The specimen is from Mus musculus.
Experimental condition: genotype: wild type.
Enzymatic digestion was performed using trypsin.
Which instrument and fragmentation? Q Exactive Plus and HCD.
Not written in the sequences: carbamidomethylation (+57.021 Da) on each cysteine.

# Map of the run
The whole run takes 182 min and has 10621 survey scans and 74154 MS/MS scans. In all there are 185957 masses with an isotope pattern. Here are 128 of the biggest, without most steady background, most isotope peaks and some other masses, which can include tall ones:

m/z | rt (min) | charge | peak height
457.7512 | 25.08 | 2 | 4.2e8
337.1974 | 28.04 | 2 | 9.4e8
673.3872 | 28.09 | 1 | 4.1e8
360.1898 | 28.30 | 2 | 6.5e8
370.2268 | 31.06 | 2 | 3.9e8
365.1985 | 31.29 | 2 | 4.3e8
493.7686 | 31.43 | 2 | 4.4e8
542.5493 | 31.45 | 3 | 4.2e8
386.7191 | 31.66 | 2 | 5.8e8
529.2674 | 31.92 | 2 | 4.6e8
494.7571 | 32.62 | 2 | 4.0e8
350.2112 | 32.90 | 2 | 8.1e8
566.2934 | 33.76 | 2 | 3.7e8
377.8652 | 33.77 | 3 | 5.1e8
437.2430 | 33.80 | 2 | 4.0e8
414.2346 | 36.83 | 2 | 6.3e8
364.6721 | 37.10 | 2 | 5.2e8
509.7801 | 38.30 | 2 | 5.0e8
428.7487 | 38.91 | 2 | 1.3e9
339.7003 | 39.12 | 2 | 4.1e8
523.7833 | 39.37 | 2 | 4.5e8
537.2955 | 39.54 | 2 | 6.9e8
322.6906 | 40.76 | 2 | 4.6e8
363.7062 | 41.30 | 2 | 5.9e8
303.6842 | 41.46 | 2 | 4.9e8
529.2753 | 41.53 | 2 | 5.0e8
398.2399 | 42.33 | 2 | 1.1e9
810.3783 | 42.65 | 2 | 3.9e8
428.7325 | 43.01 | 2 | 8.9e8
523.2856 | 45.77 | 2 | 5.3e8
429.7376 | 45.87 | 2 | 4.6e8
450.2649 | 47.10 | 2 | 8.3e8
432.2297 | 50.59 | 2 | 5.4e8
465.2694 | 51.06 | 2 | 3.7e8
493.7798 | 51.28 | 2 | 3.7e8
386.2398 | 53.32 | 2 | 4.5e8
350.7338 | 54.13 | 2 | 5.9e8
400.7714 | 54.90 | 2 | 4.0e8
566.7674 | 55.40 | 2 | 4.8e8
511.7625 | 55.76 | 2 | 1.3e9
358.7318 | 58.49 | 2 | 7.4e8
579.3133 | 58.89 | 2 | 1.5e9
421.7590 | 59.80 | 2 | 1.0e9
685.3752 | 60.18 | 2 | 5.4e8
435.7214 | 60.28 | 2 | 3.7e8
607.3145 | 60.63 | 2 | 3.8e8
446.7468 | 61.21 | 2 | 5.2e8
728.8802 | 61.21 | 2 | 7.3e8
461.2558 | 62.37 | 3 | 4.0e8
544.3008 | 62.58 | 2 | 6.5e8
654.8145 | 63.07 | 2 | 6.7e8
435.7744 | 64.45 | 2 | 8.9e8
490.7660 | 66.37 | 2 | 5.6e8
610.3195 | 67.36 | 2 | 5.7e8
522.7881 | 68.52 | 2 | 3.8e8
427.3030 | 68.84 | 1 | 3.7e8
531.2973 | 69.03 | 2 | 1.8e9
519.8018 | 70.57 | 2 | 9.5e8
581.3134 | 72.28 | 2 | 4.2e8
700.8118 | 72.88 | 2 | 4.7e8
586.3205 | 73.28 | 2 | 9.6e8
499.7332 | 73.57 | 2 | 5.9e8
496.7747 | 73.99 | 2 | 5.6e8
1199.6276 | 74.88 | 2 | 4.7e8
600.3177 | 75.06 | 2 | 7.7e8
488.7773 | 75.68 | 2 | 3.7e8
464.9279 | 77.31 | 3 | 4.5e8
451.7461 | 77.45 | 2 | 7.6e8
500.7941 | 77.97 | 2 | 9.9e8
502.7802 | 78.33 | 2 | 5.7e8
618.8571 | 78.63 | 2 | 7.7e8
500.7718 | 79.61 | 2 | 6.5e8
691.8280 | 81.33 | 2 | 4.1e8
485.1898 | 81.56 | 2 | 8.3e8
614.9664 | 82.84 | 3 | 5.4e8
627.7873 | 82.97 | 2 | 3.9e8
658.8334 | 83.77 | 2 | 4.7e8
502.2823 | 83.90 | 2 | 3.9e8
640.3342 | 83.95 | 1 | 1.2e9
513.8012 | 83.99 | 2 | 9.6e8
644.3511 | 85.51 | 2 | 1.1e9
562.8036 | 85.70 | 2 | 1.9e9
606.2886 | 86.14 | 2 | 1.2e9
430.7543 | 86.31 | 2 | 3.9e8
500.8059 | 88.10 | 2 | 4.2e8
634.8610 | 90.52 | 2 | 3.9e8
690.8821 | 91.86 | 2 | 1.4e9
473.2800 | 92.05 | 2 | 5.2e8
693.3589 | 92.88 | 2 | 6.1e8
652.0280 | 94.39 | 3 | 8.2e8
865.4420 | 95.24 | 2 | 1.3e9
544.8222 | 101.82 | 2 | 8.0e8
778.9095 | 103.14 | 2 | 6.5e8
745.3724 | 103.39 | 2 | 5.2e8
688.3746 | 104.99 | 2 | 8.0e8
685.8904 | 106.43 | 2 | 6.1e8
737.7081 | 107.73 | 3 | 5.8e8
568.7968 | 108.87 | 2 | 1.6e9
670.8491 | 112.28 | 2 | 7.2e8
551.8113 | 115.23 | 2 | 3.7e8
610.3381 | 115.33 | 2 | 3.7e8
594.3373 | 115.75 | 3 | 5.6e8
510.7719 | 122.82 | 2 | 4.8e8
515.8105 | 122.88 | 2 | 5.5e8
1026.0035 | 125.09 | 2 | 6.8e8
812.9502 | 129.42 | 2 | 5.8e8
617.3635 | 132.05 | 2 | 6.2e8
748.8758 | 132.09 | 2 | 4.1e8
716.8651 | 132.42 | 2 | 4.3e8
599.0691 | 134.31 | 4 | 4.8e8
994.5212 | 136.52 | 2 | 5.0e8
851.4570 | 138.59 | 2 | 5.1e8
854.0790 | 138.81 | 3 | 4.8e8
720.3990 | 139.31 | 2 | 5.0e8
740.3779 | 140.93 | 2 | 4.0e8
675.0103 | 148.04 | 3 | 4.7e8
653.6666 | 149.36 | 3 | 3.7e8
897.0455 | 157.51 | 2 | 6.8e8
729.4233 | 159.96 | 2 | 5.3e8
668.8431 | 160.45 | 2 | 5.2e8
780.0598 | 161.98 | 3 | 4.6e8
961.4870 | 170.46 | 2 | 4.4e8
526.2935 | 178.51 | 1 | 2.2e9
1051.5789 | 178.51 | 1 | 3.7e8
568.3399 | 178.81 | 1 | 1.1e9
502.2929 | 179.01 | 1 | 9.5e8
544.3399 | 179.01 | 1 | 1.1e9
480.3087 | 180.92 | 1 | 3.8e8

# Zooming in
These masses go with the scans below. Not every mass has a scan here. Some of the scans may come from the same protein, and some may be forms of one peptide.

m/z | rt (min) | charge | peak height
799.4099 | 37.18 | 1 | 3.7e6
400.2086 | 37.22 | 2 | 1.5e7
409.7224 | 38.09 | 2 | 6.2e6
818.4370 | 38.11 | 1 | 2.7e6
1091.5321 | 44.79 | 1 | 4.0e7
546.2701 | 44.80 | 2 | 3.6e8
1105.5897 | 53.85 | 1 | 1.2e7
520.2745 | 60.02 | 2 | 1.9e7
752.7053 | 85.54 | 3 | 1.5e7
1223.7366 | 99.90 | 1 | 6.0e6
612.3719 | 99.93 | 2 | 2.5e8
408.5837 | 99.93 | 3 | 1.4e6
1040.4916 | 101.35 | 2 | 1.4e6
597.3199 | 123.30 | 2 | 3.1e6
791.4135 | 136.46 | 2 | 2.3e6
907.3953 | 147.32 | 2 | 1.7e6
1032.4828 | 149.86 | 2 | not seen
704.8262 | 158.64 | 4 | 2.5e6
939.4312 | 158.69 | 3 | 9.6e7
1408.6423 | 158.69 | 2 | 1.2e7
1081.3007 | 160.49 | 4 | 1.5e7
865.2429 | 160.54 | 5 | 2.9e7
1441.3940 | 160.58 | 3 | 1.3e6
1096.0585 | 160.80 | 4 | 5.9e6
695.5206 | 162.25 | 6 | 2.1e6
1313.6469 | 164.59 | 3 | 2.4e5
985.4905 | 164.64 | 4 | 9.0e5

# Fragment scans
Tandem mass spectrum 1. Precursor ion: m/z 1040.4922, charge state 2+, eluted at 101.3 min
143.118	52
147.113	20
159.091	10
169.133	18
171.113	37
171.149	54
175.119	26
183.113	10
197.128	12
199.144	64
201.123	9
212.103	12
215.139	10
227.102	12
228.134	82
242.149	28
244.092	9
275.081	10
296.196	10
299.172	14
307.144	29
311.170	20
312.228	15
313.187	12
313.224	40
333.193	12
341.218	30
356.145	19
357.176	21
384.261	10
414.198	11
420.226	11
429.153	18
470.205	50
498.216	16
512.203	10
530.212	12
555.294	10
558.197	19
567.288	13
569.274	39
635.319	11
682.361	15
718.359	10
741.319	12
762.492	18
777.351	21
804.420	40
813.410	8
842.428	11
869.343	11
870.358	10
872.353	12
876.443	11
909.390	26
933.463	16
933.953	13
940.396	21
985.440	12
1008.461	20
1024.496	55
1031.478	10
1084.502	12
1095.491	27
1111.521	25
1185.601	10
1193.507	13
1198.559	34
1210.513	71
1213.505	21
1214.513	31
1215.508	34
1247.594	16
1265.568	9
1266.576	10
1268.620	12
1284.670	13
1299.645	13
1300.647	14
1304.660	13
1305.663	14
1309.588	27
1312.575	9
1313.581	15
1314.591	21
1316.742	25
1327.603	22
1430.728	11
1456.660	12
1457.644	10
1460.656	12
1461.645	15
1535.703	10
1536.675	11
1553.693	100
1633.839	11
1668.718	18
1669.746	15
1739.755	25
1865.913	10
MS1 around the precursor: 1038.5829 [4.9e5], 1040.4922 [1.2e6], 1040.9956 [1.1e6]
Peptide: AVGIADPEESSPNMIVYCK [99%]
From: Regulator of G-protein signaling 6 (Rgs6, Q9Z2H2)
Peaks accounted for:
147.11,y1
307.14,y2
470.21,y3
569.27,y4
682.36,y5
1024.50,y8
1111.52,y9
1198.56,y10
1327.60,y11
1456.66,y12
1553.69,y13
777.35,y13(2+)
1668.72,y14
1739.76,y15
171.11,b2
228.13,b3
341.22,b4
1309.59,y11-H2O
1535.70,y13-H2O
1536.68,y13-NH3
143.12,a2
313.22,a4
1031.48,p-H2O(2+)
242.15,internal GIA
356.15,internal PEE
357.18,internal GIAD
530.21,internal PEESS
555.29,internal PNMIV
718.36,internal PNMIVY

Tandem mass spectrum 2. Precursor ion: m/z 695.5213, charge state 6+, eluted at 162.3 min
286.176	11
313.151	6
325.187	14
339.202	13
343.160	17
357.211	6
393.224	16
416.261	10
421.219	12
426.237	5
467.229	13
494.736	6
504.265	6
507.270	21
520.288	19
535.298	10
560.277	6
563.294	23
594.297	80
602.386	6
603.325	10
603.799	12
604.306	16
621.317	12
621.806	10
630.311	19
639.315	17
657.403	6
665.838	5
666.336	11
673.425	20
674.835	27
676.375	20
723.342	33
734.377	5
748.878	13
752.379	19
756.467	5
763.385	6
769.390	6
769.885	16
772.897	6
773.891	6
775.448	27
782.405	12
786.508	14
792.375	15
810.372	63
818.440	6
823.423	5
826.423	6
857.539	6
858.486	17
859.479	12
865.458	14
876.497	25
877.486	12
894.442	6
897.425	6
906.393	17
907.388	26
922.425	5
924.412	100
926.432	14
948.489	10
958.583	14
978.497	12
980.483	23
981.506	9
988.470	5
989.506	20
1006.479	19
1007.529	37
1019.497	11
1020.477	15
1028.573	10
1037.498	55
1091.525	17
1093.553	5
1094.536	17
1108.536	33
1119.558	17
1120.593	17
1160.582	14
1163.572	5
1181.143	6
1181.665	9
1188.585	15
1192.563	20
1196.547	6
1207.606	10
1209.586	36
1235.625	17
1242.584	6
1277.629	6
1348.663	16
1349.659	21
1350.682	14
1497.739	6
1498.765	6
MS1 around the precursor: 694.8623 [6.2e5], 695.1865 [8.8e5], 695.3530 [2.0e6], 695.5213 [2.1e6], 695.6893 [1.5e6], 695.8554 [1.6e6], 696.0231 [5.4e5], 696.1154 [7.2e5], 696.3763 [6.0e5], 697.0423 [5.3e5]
Peptide: AALPSHVVTMLDNFPTNLHPMSQLSAAITALNSESNFAR at M+2 [60%]; else AALPSHVVTMLDN(deam)FPTNLHPMSQLSAAITALNSESNFAR at M+1 [20%]
From: Citrate synthase, mitochondrial (Cs, Q9CZU6)
Fragments explained for the first candidate:
393.22,y3
507.27,y4
594.30,y5
723.34,y6
810.37,y7
924.41,y8
1037.50,y9
1108.54,y10
1209.59,y11
676.38,b7
775.45,b8
876.50,b9
1007.53,b10
504.27,b10(2+)
1235.63,b12
748.88,b14(2+)
1119.56,b32(3+)
906.39,y8-H2O
907.39,y8-NH3
1019.50,y9-H2O
1020.48,y9-NH3
1192.56,y11-NH3
858.49,b9-H2O
989.51,b10-H2O
666.34,b13-H2O(2+)
286.18,internal AIT
313.15,internal PTN
343.16,internal LDN
357.21,internal AAIT
421.22,internal PSHV
426.24,internal PTNL
520.29,internal PSHVV
563.29,internal PTNLH

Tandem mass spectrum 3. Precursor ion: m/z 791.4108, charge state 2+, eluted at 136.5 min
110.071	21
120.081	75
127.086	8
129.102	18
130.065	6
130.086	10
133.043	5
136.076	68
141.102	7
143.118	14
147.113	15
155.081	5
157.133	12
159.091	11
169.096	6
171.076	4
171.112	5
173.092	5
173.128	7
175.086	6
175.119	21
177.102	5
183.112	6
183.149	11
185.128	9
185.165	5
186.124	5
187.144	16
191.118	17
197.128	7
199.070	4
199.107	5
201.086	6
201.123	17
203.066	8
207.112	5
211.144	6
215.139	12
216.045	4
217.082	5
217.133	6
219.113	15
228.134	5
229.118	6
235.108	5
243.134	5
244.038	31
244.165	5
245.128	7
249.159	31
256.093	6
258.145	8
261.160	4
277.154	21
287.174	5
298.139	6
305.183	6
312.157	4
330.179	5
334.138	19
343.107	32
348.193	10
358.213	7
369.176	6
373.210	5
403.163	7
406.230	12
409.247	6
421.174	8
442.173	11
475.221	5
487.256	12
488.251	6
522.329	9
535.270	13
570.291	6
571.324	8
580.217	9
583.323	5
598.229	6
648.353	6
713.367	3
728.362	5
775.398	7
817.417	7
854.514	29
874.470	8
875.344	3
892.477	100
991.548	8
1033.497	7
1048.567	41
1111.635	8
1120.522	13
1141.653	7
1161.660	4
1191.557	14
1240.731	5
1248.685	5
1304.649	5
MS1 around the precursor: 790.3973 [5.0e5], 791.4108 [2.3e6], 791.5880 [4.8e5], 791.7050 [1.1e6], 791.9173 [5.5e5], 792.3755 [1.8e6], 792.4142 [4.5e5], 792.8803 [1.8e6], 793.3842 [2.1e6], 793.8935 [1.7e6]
Peptide: FADSLGVPFLETSAK [99%]
From: Ras-related protein Rab-1B (Rab1b, Q9D1G1)
Peaks accounted for:
147.11,y1
305.18,y3
406.23,y4
535.27,y5
648.35,y6
892.48,y8
991.55,y9
1048.57,y10
1161.66,y11
1248.69,y12
219.11,b2
334.14,b3
421.17,b4
129.10,y1-H2O
130.09,y1-NH3
201.12,y2-NH3
287.17,y3-H2O
874.47,y8-H2O
403.16,b4-H2O
191.12,a2
258.15,internal SLG
358.21,internal PFL
487.26,internal PFLE
120.08,immonium F

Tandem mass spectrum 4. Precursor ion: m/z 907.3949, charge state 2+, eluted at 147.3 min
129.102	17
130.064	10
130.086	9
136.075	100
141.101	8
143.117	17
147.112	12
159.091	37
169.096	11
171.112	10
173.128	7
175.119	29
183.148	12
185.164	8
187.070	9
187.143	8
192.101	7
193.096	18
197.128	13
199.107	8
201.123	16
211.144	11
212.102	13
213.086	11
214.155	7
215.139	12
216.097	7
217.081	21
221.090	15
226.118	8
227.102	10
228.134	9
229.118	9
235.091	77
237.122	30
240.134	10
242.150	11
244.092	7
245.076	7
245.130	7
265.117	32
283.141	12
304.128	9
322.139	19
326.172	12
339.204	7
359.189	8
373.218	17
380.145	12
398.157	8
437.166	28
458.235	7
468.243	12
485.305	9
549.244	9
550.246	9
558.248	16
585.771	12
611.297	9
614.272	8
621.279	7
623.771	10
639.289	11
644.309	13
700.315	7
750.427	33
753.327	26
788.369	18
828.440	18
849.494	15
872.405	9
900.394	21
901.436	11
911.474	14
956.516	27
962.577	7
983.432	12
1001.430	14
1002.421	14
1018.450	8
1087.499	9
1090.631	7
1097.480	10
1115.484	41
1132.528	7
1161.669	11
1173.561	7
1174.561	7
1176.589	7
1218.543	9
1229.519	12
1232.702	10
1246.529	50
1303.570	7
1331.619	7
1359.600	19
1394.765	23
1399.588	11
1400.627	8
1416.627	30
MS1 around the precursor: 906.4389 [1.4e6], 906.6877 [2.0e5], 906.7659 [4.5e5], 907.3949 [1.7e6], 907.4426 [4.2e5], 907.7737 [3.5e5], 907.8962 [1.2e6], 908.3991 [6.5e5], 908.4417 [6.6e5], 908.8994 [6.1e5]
Peptide: LDWSHNFTNMLGYTD [99%]
From: Citrate synthase, mitochondrial (Cs, Q9CZU6)
Peaks accounted for:
235.09,y2
398.16,y3
1399.59,y12
229.12,b2
639.29,b5
753.33,b6
900.39,b7
1001.43,b8
1115.48,b9
558.25,b9(2+)
1246.53,b10
623.77,b10(2+)
1359.60,b11
1416.63,b12
217.08,y2-H2O
380.15,y3-H2O
437.17,y4-H2O
550.25,y5-H2O
621.28,b5-H2O
983.43,b8-H2O
1097.48,b9-H2O
549.24,b9-H2O(2+)
1229.52,b10-NH3
700.32,b12-NH3(2+)
201.12,a2
872.41,a7
1331.62,a11
143.12,internal LG-CO
171.11,internal LG
193.10,internal GY-CO
216.10,internal TN
221.09,internal GY
237.12,internal YT-CO
245.13,internal ML
265.12,internal YT
304.13,internal GYT-H2O
322.14,internal GYT
136.08,immonium Y
159.09,immonium W

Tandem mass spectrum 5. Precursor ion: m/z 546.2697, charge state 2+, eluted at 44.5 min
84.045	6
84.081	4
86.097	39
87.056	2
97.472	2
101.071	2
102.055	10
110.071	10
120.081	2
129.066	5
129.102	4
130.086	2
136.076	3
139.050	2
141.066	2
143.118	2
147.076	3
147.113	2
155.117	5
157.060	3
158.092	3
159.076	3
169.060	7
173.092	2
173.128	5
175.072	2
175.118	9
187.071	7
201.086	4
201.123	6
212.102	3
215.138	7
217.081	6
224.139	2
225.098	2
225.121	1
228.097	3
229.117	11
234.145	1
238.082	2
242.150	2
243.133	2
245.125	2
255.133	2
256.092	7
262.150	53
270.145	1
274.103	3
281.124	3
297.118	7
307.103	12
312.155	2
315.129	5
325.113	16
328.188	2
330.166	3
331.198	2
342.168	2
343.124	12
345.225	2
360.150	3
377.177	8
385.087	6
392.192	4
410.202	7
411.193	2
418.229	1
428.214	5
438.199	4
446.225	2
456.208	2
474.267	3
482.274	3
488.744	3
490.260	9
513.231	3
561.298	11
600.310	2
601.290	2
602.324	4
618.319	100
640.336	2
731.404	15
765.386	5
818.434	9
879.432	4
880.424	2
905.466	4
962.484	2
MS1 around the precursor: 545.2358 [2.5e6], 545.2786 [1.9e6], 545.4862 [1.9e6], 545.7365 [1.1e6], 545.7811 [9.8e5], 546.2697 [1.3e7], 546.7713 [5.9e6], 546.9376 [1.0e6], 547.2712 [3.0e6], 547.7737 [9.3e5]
Peptide: EGSSIGAIDSR [99%]
From: Citrate synthase, mitochondrial (Cs, Q9CZU6)
Peaks accounted for:
175.12,y1
262.15,y2
377.18,y3
490.26,y4
561.30,y5
618.32,y6
731.40,y7
818.43,y8
905.47,y9
962.48,y10
187.07,b2
274.10,b3
158.09,y1-NH3
245.13,y2-NH3
360.15,y3-NH3
600.31,y6-H2O
601.29,y6-NH3
169.06,b2-H2O
256.09,b3-H2O
343.12,b4-H2O
456.21,b5-H2O
513.23,b6-H2O
102.06,a1
159.08,a2
101.07,internal GA-CO
129.07,internal GA
147.08,internal SS-CO
157.06,internal SS-H2O
173.13,internal SI-CO
175.07,internal SS
201.12,internal SI
229.12,internal ID
242.15,internal IGA
84.05,immonium E-H2O
86.10,immonium L/I

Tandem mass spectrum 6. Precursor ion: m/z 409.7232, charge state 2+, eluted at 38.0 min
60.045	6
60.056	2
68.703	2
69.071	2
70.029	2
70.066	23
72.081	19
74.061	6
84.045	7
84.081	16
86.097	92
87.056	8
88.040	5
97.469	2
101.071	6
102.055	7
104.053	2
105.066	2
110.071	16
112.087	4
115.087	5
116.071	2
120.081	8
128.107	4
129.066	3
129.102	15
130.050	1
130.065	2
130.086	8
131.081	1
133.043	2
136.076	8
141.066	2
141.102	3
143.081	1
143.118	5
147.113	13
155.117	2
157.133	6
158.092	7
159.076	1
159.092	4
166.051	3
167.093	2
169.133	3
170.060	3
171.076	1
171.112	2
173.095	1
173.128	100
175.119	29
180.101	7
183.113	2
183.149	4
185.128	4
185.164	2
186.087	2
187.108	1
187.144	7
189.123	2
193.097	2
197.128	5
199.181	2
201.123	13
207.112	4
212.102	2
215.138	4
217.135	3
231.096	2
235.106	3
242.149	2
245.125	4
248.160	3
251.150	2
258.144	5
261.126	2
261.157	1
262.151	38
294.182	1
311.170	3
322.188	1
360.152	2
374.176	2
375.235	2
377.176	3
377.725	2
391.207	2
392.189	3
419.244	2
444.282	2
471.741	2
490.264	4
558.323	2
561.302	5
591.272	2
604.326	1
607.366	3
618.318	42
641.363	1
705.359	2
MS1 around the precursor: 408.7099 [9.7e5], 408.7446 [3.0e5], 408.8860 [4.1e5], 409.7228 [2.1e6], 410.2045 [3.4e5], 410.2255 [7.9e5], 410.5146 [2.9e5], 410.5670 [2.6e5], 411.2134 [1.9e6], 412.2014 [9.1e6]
Against scan 5, the neutral mass is about 273.09 Da lighter. Shared peaks include scan 5's y1, y2, y3, y4, y5 and y6.
Peptide: SIGAIDSR [99%]
From: Citrate synthase, mitochondrial (Cs, Q9CZU6)
Peaks accounted for:
175.12,y1
262.15,y2
377.18,y3
490.26,y4
561.30,y5
618.32,y6
201.12,b2
258.14,b3
158.09,y1-NH3
245.13,y2-NH3
360.15,y3-NH3
183.11,b2-H2O
311.17,b4-H2O
60.05,a1
173.13,a2
101.07,internal GA-CO
129.07,internal GA
143.12,internal IG-CO
157.13,internal AI-CO
171.11,internal IG
185.13,internal AI
242.15,internal IGA
86.10,immonium L/I
88.04,immonium D
112.09,immonium R-NH3

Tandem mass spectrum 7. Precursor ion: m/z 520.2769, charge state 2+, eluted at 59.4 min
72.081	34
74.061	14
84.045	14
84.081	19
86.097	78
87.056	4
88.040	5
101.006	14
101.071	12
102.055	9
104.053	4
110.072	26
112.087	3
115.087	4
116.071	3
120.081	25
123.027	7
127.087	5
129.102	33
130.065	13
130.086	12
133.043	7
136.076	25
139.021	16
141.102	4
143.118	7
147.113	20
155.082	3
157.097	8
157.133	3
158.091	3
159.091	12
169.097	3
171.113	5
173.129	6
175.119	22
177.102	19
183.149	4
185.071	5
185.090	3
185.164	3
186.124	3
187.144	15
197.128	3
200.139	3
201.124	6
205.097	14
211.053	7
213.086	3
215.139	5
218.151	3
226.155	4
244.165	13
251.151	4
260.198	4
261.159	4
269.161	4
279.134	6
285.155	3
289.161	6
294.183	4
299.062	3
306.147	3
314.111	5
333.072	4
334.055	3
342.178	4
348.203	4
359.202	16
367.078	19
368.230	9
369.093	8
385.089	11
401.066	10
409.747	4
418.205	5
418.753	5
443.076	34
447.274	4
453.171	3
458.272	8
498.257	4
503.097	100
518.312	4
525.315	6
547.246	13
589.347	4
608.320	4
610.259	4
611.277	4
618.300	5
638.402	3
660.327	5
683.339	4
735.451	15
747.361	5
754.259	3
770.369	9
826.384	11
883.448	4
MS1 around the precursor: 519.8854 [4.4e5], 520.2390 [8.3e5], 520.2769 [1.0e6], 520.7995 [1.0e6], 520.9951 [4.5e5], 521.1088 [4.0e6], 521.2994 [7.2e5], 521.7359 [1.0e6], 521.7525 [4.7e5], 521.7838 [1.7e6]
Peptide: GVLSNAWHR [99%]
From: Sulfite oxidase, mitochondrial (Suox, Q8R086)
Peaks accounted for:
175.12,y1
498.26,y3
683.34,y5
770.37,y6
883.45,y7
157.10,b2
158.09,y1-NH3
129.10,a2
72.08,immonium V
86.10,immonium L/I
87.06,immonium N
110.07,immonium H
112.09,immonium R-NH3
159.09,immonium W
Probable co-eluting peptide: GFTPLHVAAK (2+, m/z 520.80): y1 147.11, b2 205.10, y2 218.15, b3 306.15, y5 525.32, y6 638.40, y7 735.45

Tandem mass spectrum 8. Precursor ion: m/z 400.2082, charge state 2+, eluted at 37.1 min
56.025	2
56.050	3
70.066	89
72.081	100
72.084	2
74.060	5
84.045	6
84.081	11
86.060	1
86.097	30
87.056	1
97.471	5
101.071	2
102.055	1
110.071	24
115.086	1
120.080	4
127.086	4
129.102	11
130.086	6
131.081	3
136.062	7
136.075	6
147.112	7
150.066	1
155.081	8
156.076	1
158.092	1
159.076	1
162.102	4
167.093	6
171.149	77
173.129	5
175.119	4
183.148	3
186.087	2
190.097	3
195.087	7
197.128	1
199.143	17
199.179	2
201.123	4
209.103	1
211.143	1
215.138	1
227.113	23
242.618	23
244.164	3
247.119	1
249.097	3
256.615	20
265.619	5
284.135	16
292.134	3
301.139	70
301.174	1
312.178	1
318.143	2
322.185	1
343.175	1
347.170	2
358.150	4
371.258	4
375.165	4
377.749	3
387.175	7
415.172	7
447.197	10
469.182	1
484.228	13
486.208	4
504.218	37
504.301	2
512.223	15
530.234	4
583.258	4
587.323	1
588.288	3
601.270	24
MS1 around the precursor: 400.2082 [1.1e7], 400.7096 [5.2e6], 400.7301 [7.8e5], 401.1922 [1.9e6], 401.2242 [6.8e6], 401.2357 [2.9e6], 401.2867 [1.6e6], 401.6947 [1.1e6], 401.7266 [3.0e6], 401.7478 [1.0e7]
Peptide: VVPGYGHA [99%]
From: Citrate synthase, mitochondrial (Cs, Q9CZU6)
Peaks accounted for:
227.11,y2
284.14,y3
447.20,y4
504.22,y5
601.27,y6
301.14,y6(2+)
199.14,b2
209.10,y2-H2O
171.15,a2
127.09,internal PG-CO
155.08,internal PG
167.09,internal GH-CO
195.09,internal GH
197.13,internal VP
318.14,internal PGY
358.15,internal YGH
375.17,internal PGYG
415.17,internal GYGH
512.22,internal PGYGH
70.07,immonium P
72.08,immonium V
110.07,immonium H
136.08,immonium Y

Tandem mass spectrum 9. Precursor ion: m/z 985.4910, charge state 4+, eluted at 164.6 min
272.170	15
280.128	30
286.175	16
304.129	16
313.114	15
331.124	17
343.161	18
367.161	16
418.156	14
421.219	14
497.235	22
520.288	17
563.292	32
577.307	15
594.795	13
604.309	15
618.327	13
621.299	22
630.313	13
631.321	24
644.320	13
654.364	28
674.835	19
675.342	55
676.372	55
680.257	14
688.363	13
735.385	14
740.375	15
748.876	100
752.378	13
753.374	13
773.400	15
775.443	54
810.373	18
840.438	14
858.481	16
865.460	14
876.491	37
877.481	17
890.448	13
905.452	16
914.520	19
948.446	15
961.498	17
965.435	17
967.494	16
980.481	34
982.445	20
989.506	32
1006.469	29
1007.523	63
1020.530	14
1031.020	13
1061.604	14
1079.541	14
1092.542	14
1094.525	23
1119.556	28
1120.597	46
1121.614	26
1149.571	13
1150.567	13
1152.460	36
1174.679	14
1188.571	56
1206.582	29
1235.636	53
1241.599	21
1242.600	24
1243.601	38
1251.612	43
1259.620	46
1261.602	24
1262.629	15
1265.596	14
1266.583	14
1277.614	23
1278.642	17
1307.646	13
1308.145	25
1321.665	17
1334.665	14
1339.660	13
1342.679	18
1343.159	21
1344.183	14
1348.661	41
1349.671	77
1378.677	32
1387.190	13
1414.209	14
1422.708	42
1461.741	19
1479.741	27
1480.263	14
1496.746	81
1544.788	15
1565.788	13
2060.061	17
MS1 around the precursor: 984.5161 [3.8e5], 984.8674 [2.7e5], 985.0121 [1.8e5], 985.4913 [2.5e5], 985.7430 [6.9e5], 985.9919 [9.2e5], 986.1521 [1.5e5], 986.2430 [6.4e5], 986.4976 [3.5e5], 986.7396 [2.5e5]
Peptide: AALPSHVVTMLDNFPTNLHPMSQLSAAITALNSESNF [99%]
From: Citrate synthase, mitochondrial (Cs, Q9CZU6)
Peaks accounted for:
280.13,y2
367.16,y3
810.37,y7
982.45,y9
1565.79,y15
577.31,b6
676.37,b7
775.44,b8
876.49,b9
1007.52,b10
1120.60,b11
1235.64,b12
618.33,b12(2+)
1349.67,b13
675.34,b13(2+)
1496.75,b14
748.88,b14(2+)
961.50,b18(2+)
1251.61,b23(2+)
1308.15,b24(2+)
1387.19,b26(2+)
1422.71,b27(2+)
1119.56,b32(3+)
680.26,y6-NH3
965.44,y9-NH3
858.48,b9-H2O
989.51,b10-H2O
1479.74,b14-NH3
740.38,b14-NH3(2+)
1242.60,b23-H2O(2+)
1342.68,b25-H2O(2+)
1343.16,b25-NH3(2+)
1378.68,b26-NH3(2+)
1414.21,b27-NH3(2+)
286.18,internal AIT
313.11,internal NSE-H2O
331.12,internal NSE
343.16,internal LDN
418.16,internal NSES
421.22,internal PSHV
520.29,internal PSHVV
563.29,internal PTNLH

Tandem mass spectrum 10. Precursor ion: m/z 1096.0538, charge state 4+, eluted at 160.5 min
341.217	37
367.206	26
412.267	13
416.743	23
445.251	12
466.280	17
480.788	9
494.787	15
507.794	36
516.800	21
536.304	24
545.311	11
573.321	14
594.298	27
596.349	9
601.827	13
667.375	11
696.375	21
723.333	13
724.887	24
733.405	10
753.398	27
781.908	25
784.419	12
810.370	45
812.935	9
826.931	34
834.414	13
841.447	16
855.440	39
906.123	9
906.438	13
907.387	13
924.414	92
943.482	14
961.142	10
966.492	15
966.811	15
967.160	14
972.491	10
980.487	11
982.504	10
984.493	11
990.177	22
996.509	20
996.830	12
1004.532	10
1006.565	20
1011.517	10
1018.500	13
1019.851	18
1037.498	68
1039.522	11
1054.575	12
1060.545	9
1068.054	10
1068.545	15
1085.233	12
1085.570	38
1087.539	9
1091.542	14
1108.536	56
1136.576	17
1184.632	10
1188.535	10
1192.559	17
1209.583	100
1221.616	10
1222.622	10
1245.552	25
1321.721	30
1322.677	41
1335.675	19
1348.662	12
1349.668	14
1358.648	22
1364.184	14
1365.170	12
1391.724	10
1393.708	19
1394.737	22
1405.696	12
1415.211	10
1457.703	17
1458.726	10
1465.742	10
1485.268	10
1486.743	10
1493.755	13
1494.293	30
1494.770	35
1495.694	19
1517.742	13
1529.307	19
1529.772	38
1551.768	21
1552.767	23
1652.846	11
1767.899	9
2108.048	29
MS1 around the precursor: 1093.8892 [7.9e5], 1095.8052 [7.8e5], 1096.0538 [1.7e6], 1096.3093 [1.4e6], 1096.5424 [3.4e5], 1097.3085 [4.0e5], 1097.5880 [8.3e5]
Peptide: not identified

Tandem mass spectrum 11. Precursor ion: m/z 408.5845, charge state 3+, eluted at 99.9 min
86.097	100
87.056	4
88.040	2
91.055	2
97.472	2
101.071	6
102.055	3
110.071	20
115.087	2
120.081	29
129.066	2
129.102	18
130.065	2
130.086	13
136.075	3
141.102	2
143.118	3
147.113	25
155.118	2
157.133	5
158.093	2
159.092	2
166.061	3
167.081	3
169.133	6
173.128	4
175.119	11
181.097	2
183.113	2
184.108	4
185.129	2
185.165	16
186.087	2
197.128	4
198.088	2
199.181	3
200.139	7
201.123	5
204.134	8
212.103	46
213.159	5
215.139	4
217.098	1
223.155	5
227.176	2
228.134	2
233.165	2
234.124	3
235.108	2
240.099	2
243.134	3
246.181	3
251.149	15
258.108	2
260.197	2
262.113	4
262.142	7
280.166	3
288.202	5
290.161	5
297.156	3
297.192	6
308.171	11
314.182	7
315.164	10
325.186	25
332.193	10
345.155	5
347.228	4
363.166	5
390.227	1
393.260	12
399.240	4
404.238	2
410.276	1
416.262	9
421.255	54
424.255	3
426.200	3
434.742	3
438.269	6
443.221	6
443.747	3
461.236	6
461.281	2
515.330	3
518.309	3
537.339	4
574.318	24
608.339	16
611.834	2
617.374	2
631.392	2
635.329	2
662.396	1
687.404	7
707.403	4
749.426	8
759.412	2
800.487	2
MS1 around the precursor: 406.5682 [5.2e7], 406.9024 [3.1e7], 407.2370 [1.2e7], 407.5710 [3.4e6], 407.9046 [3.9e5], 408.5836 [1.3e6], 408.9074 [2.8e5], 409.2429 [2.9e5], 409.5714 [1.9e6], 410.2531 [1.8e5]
Peptide: IVPNILLEQGK [99%]
From: Citrate synthase, mitochondrial (Cs, Q9CZU6)
Peaks accounted for:
147.11,y1
204.13,y2
332.19,y3
461.24,y4
574.32,y5
687.40,y6
800.49,y7
213.16,b2
424.26,b4
537.34,b5
129.10,y1-H2O
130.09,y1-NH3
314.18,y3-H2O
315.16,y3-NH3
443.22,y4-H2O
185.17,a2
325.19,internal PNI
438.27,internal PNIL
86.10,immonium L/I
87.06,immonium N
101.07,immonium Q
102.06,immonium E
Probable co-eluting peptide: NILHSFVQLR (3+, m/z 409.57): y1 175.12, b2 228.13, y2 288.20, y3 416.26, y4 515.33, y5 662.40, y6 749.43

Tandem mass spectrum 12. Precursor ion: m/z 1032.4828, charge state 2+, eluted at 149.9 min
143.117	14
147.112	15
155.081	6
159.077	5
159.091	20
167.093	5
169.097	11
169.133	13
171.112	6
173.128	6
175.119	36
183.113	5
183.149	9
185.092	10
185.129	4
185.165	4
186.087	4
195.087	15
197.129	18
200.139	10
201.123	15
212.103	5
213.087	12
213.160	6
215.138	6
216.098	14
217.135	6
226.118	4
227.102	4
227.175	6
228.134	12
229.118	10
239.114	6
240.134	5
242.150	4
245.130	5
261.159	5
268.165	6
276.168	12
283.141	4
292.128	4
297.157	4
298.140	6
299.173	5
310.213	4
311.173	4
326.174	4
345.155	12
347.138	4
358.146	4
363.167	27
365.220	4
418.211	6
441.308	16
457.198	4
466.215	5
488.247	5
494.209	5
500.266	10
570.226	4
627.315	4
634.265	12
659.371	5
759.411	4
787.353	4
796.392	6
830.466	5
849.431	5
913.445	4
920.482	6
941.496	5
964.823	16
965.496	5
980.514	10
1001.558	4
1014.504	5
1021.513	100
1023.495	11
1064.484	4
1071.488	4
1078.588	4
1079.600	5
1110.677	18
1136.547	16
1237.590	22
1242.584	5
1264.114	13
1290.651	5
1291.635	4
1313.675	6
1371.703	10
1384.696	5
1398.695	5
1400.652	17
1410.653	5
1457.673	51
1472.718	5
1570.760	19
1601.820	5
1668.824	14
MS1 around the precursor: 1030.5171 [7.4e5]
Peptide: FTNMLGYTDPQFTELMR [99%]
From: Citrate synthase, mitochondrial (Cs, Q9CZU6)
Peaks accounted for:
175.12,y1
1021.51,y8
1136.55,y9
1237.59,y10
1400.65,y11
1457.67,y12
1570.76,y13
363.17,b3
494.21,b4
345.16,b3-H2O
466.22,a4
347.14,internal TNM

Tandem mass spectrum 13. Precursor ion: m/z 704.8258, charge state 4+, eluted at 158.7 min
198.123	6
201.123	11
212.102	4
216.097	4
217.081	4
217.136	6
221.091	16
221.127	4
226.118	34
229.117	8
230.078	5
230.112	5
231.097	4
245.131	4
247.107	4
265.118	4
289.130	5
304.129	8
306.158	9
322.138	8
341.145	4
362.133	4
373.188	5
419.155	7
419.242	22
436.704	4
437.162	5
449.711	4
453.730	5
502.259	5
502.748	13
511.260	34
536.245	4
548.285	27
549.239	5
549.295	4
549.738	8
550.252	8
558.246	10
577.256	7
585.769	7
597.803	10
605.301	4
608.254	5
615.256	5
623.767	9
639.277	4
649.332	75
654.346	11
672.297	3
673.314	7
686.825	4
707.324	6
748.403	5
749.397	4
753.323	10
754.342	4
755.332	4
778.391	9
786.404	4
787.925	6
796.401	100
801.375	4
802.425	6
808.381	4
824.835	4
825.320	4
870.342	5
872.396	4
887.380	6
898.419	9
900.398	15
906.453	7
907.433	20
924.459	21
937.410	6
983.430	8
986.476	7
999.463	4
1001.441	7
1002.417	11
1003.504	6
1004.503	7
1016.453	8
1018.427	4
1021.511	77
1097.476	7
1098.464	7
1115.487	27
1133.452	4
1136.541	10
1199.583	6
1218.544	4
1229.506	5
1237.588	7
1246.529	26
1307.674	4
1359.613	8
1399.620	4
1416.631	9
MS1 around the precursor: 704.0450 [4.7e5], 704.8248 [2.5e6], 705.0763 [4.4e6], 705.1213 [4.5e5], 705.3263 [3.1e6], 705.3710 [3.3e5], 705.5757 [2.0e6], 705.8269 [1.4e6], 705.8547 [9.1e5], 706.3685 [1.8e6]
Compared with scan 12, this peptide measures about 752.32 Da heavier. The peaks in common include scan 12's y8, y9 and y10. Moved by the same mass: scan 12's b3 to 1115.49 (b9 here), b4 to 1246.53 (b10 here).
Peptide: LDWSHNFTNMLGYTDPQFTELMR [99%]
From: Citrate synthase, mitochondrial (Cs, Q9CZU6)
Peaks accounted for:
306.16,y2
419.24,y3
548.29,y4
649.33,y5
796.40,y6
924.46,y7
1021.51,y8
511.26,y8(2+)
1136.54,y9
1237.59,y10
229.12,b2
753.32,b6
900.40,b7
1001.44,b8
1115.49,b9
558.25,b9(2+)
1246.53,b10
623.77,b10(2+)
1359.61,b11
1416.63,b12
289.13,y2-NH3
778.39,y6-H2O
906.45,y7-H2O
907.43,y7-NH3
453.73,y7-H2O(2+)
1003.50,y8-H2O
502.26,y8-H2O(2+)
502.75,y8-NH3(2+)
983.43,b8-H2O
1097.48,b9-H2O
1098.46,b9-NH3
549.24,b9-H2O(2+)
549.74,b9-NH3(2+)
1229.51,b10-NH3
615.26,b10-NH3(2+)
201.12,a2
198.12,internal PQ-CO
216.10,internal TN
217.08,internal TD
217.14,internal ML-CO
221.09,internal GY
226.12,internal PQ
231.10,internal TE
245.13,internal ML
247.11,internal YT-H2O
265.12,internal YT
304.13,internal GYT-H2O
322.14,internal GYT
341.15,internal DPQ
373.19,internal PQF
1004.50,y8-H2O 13C

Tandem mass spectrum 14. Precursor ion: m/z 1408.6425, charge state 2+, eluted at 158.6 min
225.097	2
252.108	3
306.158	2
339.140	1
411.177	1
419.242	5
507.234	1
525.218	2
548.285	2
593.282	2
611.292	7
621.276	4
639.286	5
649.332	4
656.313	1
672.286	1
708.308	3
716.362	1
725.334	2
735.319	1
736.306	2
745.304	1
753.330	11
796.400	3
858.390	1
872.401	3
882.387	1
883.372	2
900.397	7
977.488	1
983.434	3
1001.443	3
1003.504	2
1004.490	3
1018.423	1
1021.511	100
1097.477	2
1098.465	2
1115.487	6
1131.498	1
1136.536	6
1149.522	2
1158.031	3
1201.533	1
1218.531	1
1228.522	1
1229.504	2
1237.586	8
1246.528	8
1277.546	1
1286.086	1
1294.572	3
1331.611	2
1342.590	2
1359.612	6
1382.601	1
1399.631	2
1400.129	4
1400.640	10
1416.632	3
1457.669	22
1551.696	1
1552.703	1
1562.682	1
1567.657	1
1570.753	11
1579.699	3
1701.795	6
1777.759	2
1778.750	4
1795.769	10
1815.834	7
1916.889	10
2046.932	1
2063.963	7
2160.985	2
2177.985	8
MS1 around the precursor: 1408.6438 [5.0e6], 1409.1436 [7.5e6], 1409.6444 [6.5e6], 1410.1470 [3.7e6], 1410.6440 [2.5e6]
The same neutral mass as scan 13, at another charge and at about the same time. Shared peaks include scan 13's y2, y3, y4, y5, y6, y8, y9 and y10.
Peptide: LDWSHNFTNMLGYTDPQFTELMR [99%]
From: Citrate synthase, mitochondrial (Cs, Q9CZU6)
Peaks accounted for:
306.16,y2
419.24,y3
548.29,y4
649.33,y5
796.40,y6
1021.51,y8
1136.54,y9
1237.59,y10
1400.64,y11
1457.67,y12
1570.75,y13
1701.80,y14
1815.83,y15
1916.89,y16
2063.96,y17
2177.99,y18
1158.03,y19(2+)
639.29,b5
753.33,b6
900.40,b7
1001.44,b8
1115.49,b9
1246.53,b10
1359.61,b11
1416.63,b12
1579.70,b13
1795.77,b15
1003.50,y8-H2O
1004.49,y8-NH3
2046.93,y17-NH3
2160.99,y18-NH3
1149.52,y19-NH3(2+)
621.28,b5-H2O
735.32,b6-H2O
736.31,b6-NH3
882.39,b7-H2O
883.37,b7-NH3
983.43,b8-H2O
1097.48,b9-H2O
1098.47,b9-NH3
1228.52,b10-H2O
1229.50,b10-NH3
1342.59,b11-NH3
1562.68,b13-NH3
1777.76,b15-H2O
1778.75,b15-NH3
611.29,a5
725.33,a6
872.40,a7
1218.53,a10
1331.61,a11
1551.70,a13
1399.63,p-H2O(2+)
1400.13,p-NH3(2+)
225.10,internal SH
252.11,internal HN
339.14,internal SHN
411.18,internal WSH
525.22,internal WSHN
716.36,internal PQFTEL
1552.70,a13 13C

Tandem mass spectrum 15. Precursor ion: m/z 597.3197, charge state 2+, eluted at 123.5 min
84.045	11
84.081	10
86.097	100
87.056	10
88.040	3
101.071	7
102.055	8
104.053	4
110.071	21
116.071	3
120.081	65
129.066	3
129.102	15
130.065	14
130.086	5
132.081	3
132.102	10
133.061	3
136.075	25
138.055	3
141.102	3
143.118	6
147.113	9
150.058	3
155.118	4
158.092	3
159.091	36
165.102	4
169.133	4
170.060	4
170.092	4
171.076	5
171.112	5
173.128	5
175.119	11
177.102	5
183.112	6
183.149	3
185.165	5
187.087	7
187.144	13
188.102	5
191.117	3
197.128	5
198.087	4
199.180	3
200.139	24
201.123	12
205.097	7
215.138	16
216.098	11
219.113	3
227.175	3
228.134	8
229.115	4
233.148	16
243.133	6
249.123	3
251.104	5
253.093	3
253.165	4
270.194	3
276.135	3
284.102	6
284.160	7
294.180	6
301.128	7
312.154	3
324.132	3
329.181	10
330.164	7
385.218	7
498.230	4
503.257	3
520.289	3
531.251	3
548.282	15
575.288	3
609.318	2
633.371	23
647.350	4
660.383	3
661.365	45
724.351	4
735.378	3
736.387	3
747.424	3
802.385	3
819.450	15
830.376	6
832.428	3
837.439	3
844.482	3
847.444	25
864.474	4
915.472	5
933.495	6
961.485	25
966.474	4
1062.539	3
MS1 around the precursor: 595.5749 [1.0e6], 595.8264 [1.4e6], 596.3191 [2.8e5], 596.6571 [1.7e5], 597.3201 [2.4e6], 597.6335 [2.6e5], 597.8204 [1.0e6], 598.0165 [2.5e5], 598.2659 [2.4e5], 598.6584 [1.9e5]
Peptide: LRDYIWNTL [99%]
From: Citrate synthase, mitochondrial (Cs, Q9CZU6)
Peaks accounted for:
132.10,y1
233.15,y2
270.19,b2
385.22,b3
548.28,b4
661.37,b5
847.44,b6
961.49,b7
1062.54,b8
215.14,y2-H2O
329.18,y3-H2O
330.16,y3-NH3
253.17,b2-NH3
531.25,b4-NH3
520.29,a4
633.37,a5
819.45,a6
933.50,a7
86.10,immonium L/I
87.06,immonium N
88.04,immonium D
136.08,immonium Y
159.09,immonium W

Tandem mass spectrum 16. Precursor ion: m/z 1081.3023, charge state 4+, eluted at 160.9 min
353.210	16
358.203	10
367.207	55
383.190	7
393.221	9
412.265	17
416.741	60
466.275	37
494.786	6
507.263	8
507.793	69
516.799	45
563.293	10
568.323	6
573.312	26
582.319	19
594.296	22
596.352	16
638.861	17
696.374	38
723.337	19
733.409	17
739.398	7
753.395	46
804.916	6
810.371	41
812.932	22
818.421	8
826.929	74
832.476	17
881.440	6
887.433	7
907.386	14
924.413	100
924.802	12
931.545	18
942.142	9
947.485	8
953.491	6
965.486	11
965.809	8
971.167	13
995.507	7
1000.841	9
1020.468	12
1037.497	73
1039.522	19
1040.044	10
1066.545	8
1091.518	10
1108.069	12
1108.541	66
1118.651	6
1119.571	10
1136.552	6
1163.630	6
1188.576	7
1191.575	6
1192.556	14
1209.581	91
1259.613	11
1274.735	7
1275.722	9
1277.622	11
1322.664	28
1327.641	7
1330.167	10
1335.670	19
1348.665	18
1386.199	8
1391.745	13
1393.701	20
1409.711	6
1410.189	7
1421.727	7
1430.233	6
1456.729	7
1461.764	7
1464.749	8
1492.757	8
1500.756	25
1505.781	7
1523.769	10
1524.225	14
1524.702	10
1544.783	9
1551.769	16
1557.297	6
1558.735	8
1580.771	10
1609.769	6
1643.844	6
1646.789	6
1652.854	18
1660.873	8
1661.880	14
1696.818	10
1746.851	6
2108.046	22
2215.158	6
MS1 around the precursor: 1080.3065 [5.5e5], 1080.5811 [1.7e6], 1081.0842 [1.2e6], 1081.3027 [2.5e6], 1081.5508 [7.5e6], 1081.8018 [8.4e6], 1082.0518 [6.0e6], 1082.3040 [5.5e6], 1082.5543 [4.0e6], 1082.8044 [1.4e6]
Peptide: RAALPSHVVTMLDNFPTNLHPMSQLSAAITALNSESNFAR [99%]
From: Citrate synthase, mitochondrial (Cs, Q9CZU6)
Peaks accounted for:
393.22,y3
507.26,y4
594.30,y5
723.34,y6
810.37,y7
924.41,y8
1037.50,y9
1108.54,y10
1209.58,y11
1322.66,y12
1393.70,y13
1464.75,y14
1551.77,y15
2108.05,y20
1335.67,y25(2+)
412.27,b4
596.35,b6
733.41,b7
367.21,b7(2+)
832.48,b8
416.74,b8(2+)
931.55,b9
466.28,b9(2+)
516.80,b10(2+)
1163.63,b11
582.32,b11(2+)
638.86,b12(2+)
1391.75,b13
696.37,b13(2+)
1505.78,b14
753.40,b14(2+)
1652.85,b15
826.93,b15(2+)
1108.07,b20(2+)
1386.20,b25(2+)
953.49,b26(3+)
1500.76,b28(2+)
1000.84,b28(3+)
1557.30,b29(2+)
907.39,y8-NH3
1020.47,y9-NH3
1191.58,y11-H2O
1192.56,y11-NH3
358.20,b7-H2O(2+)
507.79,b10-H2O(2+)
573.31,b11-H2O(2+)
818.42,b15-NH3(2+)
1456.73,b27-NH3(2+)
563.29,internal PTNLH

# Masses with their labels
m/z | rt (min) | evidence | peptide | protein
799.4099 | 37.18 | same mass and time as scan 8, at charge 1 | VVPGYGHA | Cs
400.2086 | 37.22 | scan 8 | VVPGYGHA | Cs
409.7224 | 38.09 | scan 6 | SIGAIDSR | Cs
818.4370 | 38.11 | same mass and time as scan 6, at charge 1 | SIGAIDSR | Cs
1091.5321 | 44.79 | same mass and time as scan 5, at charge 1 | EGSSIGAIDSR | Cs
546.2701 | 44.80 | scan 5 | EGSSIGAIDSR | Cs
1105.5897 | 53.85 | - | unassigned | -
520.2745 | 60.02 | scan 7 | GVLSNAWHR | Suox
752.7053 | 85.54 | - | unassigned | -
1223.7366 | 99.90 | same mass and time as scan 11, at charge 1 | IVPNILLEQGK | Cs
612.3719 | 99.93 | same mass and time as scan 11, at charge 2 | IVPNILLEQGK | Cs
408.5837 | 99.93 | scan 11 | IVPNILLEQGK | Cs
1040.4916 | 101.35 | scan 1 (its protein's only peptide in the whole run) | AVGIADPEESSPNMIVYCK | Rgs6 (rests on one peptide)
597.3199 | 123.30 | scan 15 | LRDYIWNTL | Cs
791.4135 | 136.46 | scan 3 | FADSLGVPFLETSAK | Rab1b
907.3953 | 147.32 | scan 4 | LDWSHNFTNMLGYTD | Cs
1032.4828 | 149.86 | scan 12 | FTNMLGYTDPQFTELMR | Cs
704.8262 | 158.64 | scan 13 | LDWSHNFTNMLGYTDPQFTELMR | Cs
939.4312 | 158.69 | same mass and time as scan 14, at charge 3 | LDWSHNFTNMLGYTDPQFTELMR | Cs
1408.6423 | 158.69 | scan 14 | LDWSHNFTNMLGYTDPQFTELMR | Cs
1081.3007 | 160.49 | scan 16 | RAALPSHVVTMLDNFPTNLHPMSQLSAAITALNSESNFAR | Cs
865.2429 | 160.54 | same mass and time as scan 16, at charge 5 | RAALPSHVVTMLDNFPTNLHPMSQLSAAITALNSESNFAR | Cs
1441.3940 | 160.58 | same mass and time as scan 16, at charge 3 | RAALPSHVVTMLDNFPTNLHPMSQLSAAITALNSESNFAR | Cs
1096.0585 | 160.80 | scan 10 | unassigned | -
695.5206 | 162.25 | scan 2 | AALPSHVVTMLDNFPTNLHPMSQLSAAITALNSESNFAR at M+2 (uncertain) | Cs
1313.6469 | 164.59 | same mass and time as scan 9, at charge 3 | AALPSHVVTMLDNFPTNLHPMSQLSAAITALNSESNF | Cs
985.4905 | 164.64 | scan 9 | AALPSHVVTMLDNFPTNLHPMSQLSAAITALNSESNF | Cs

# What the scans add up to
- Scans 2, 4, 5, 6, 8, 9, 11, 12, 13, 14, 15 and 16: 11 peptides of Citrate synthase, mitochondrial (Cs, Q9CZU6). These scans cover residues 144-183, 223-256, 328-336, 341-348 and 383-393 of its 464 residues.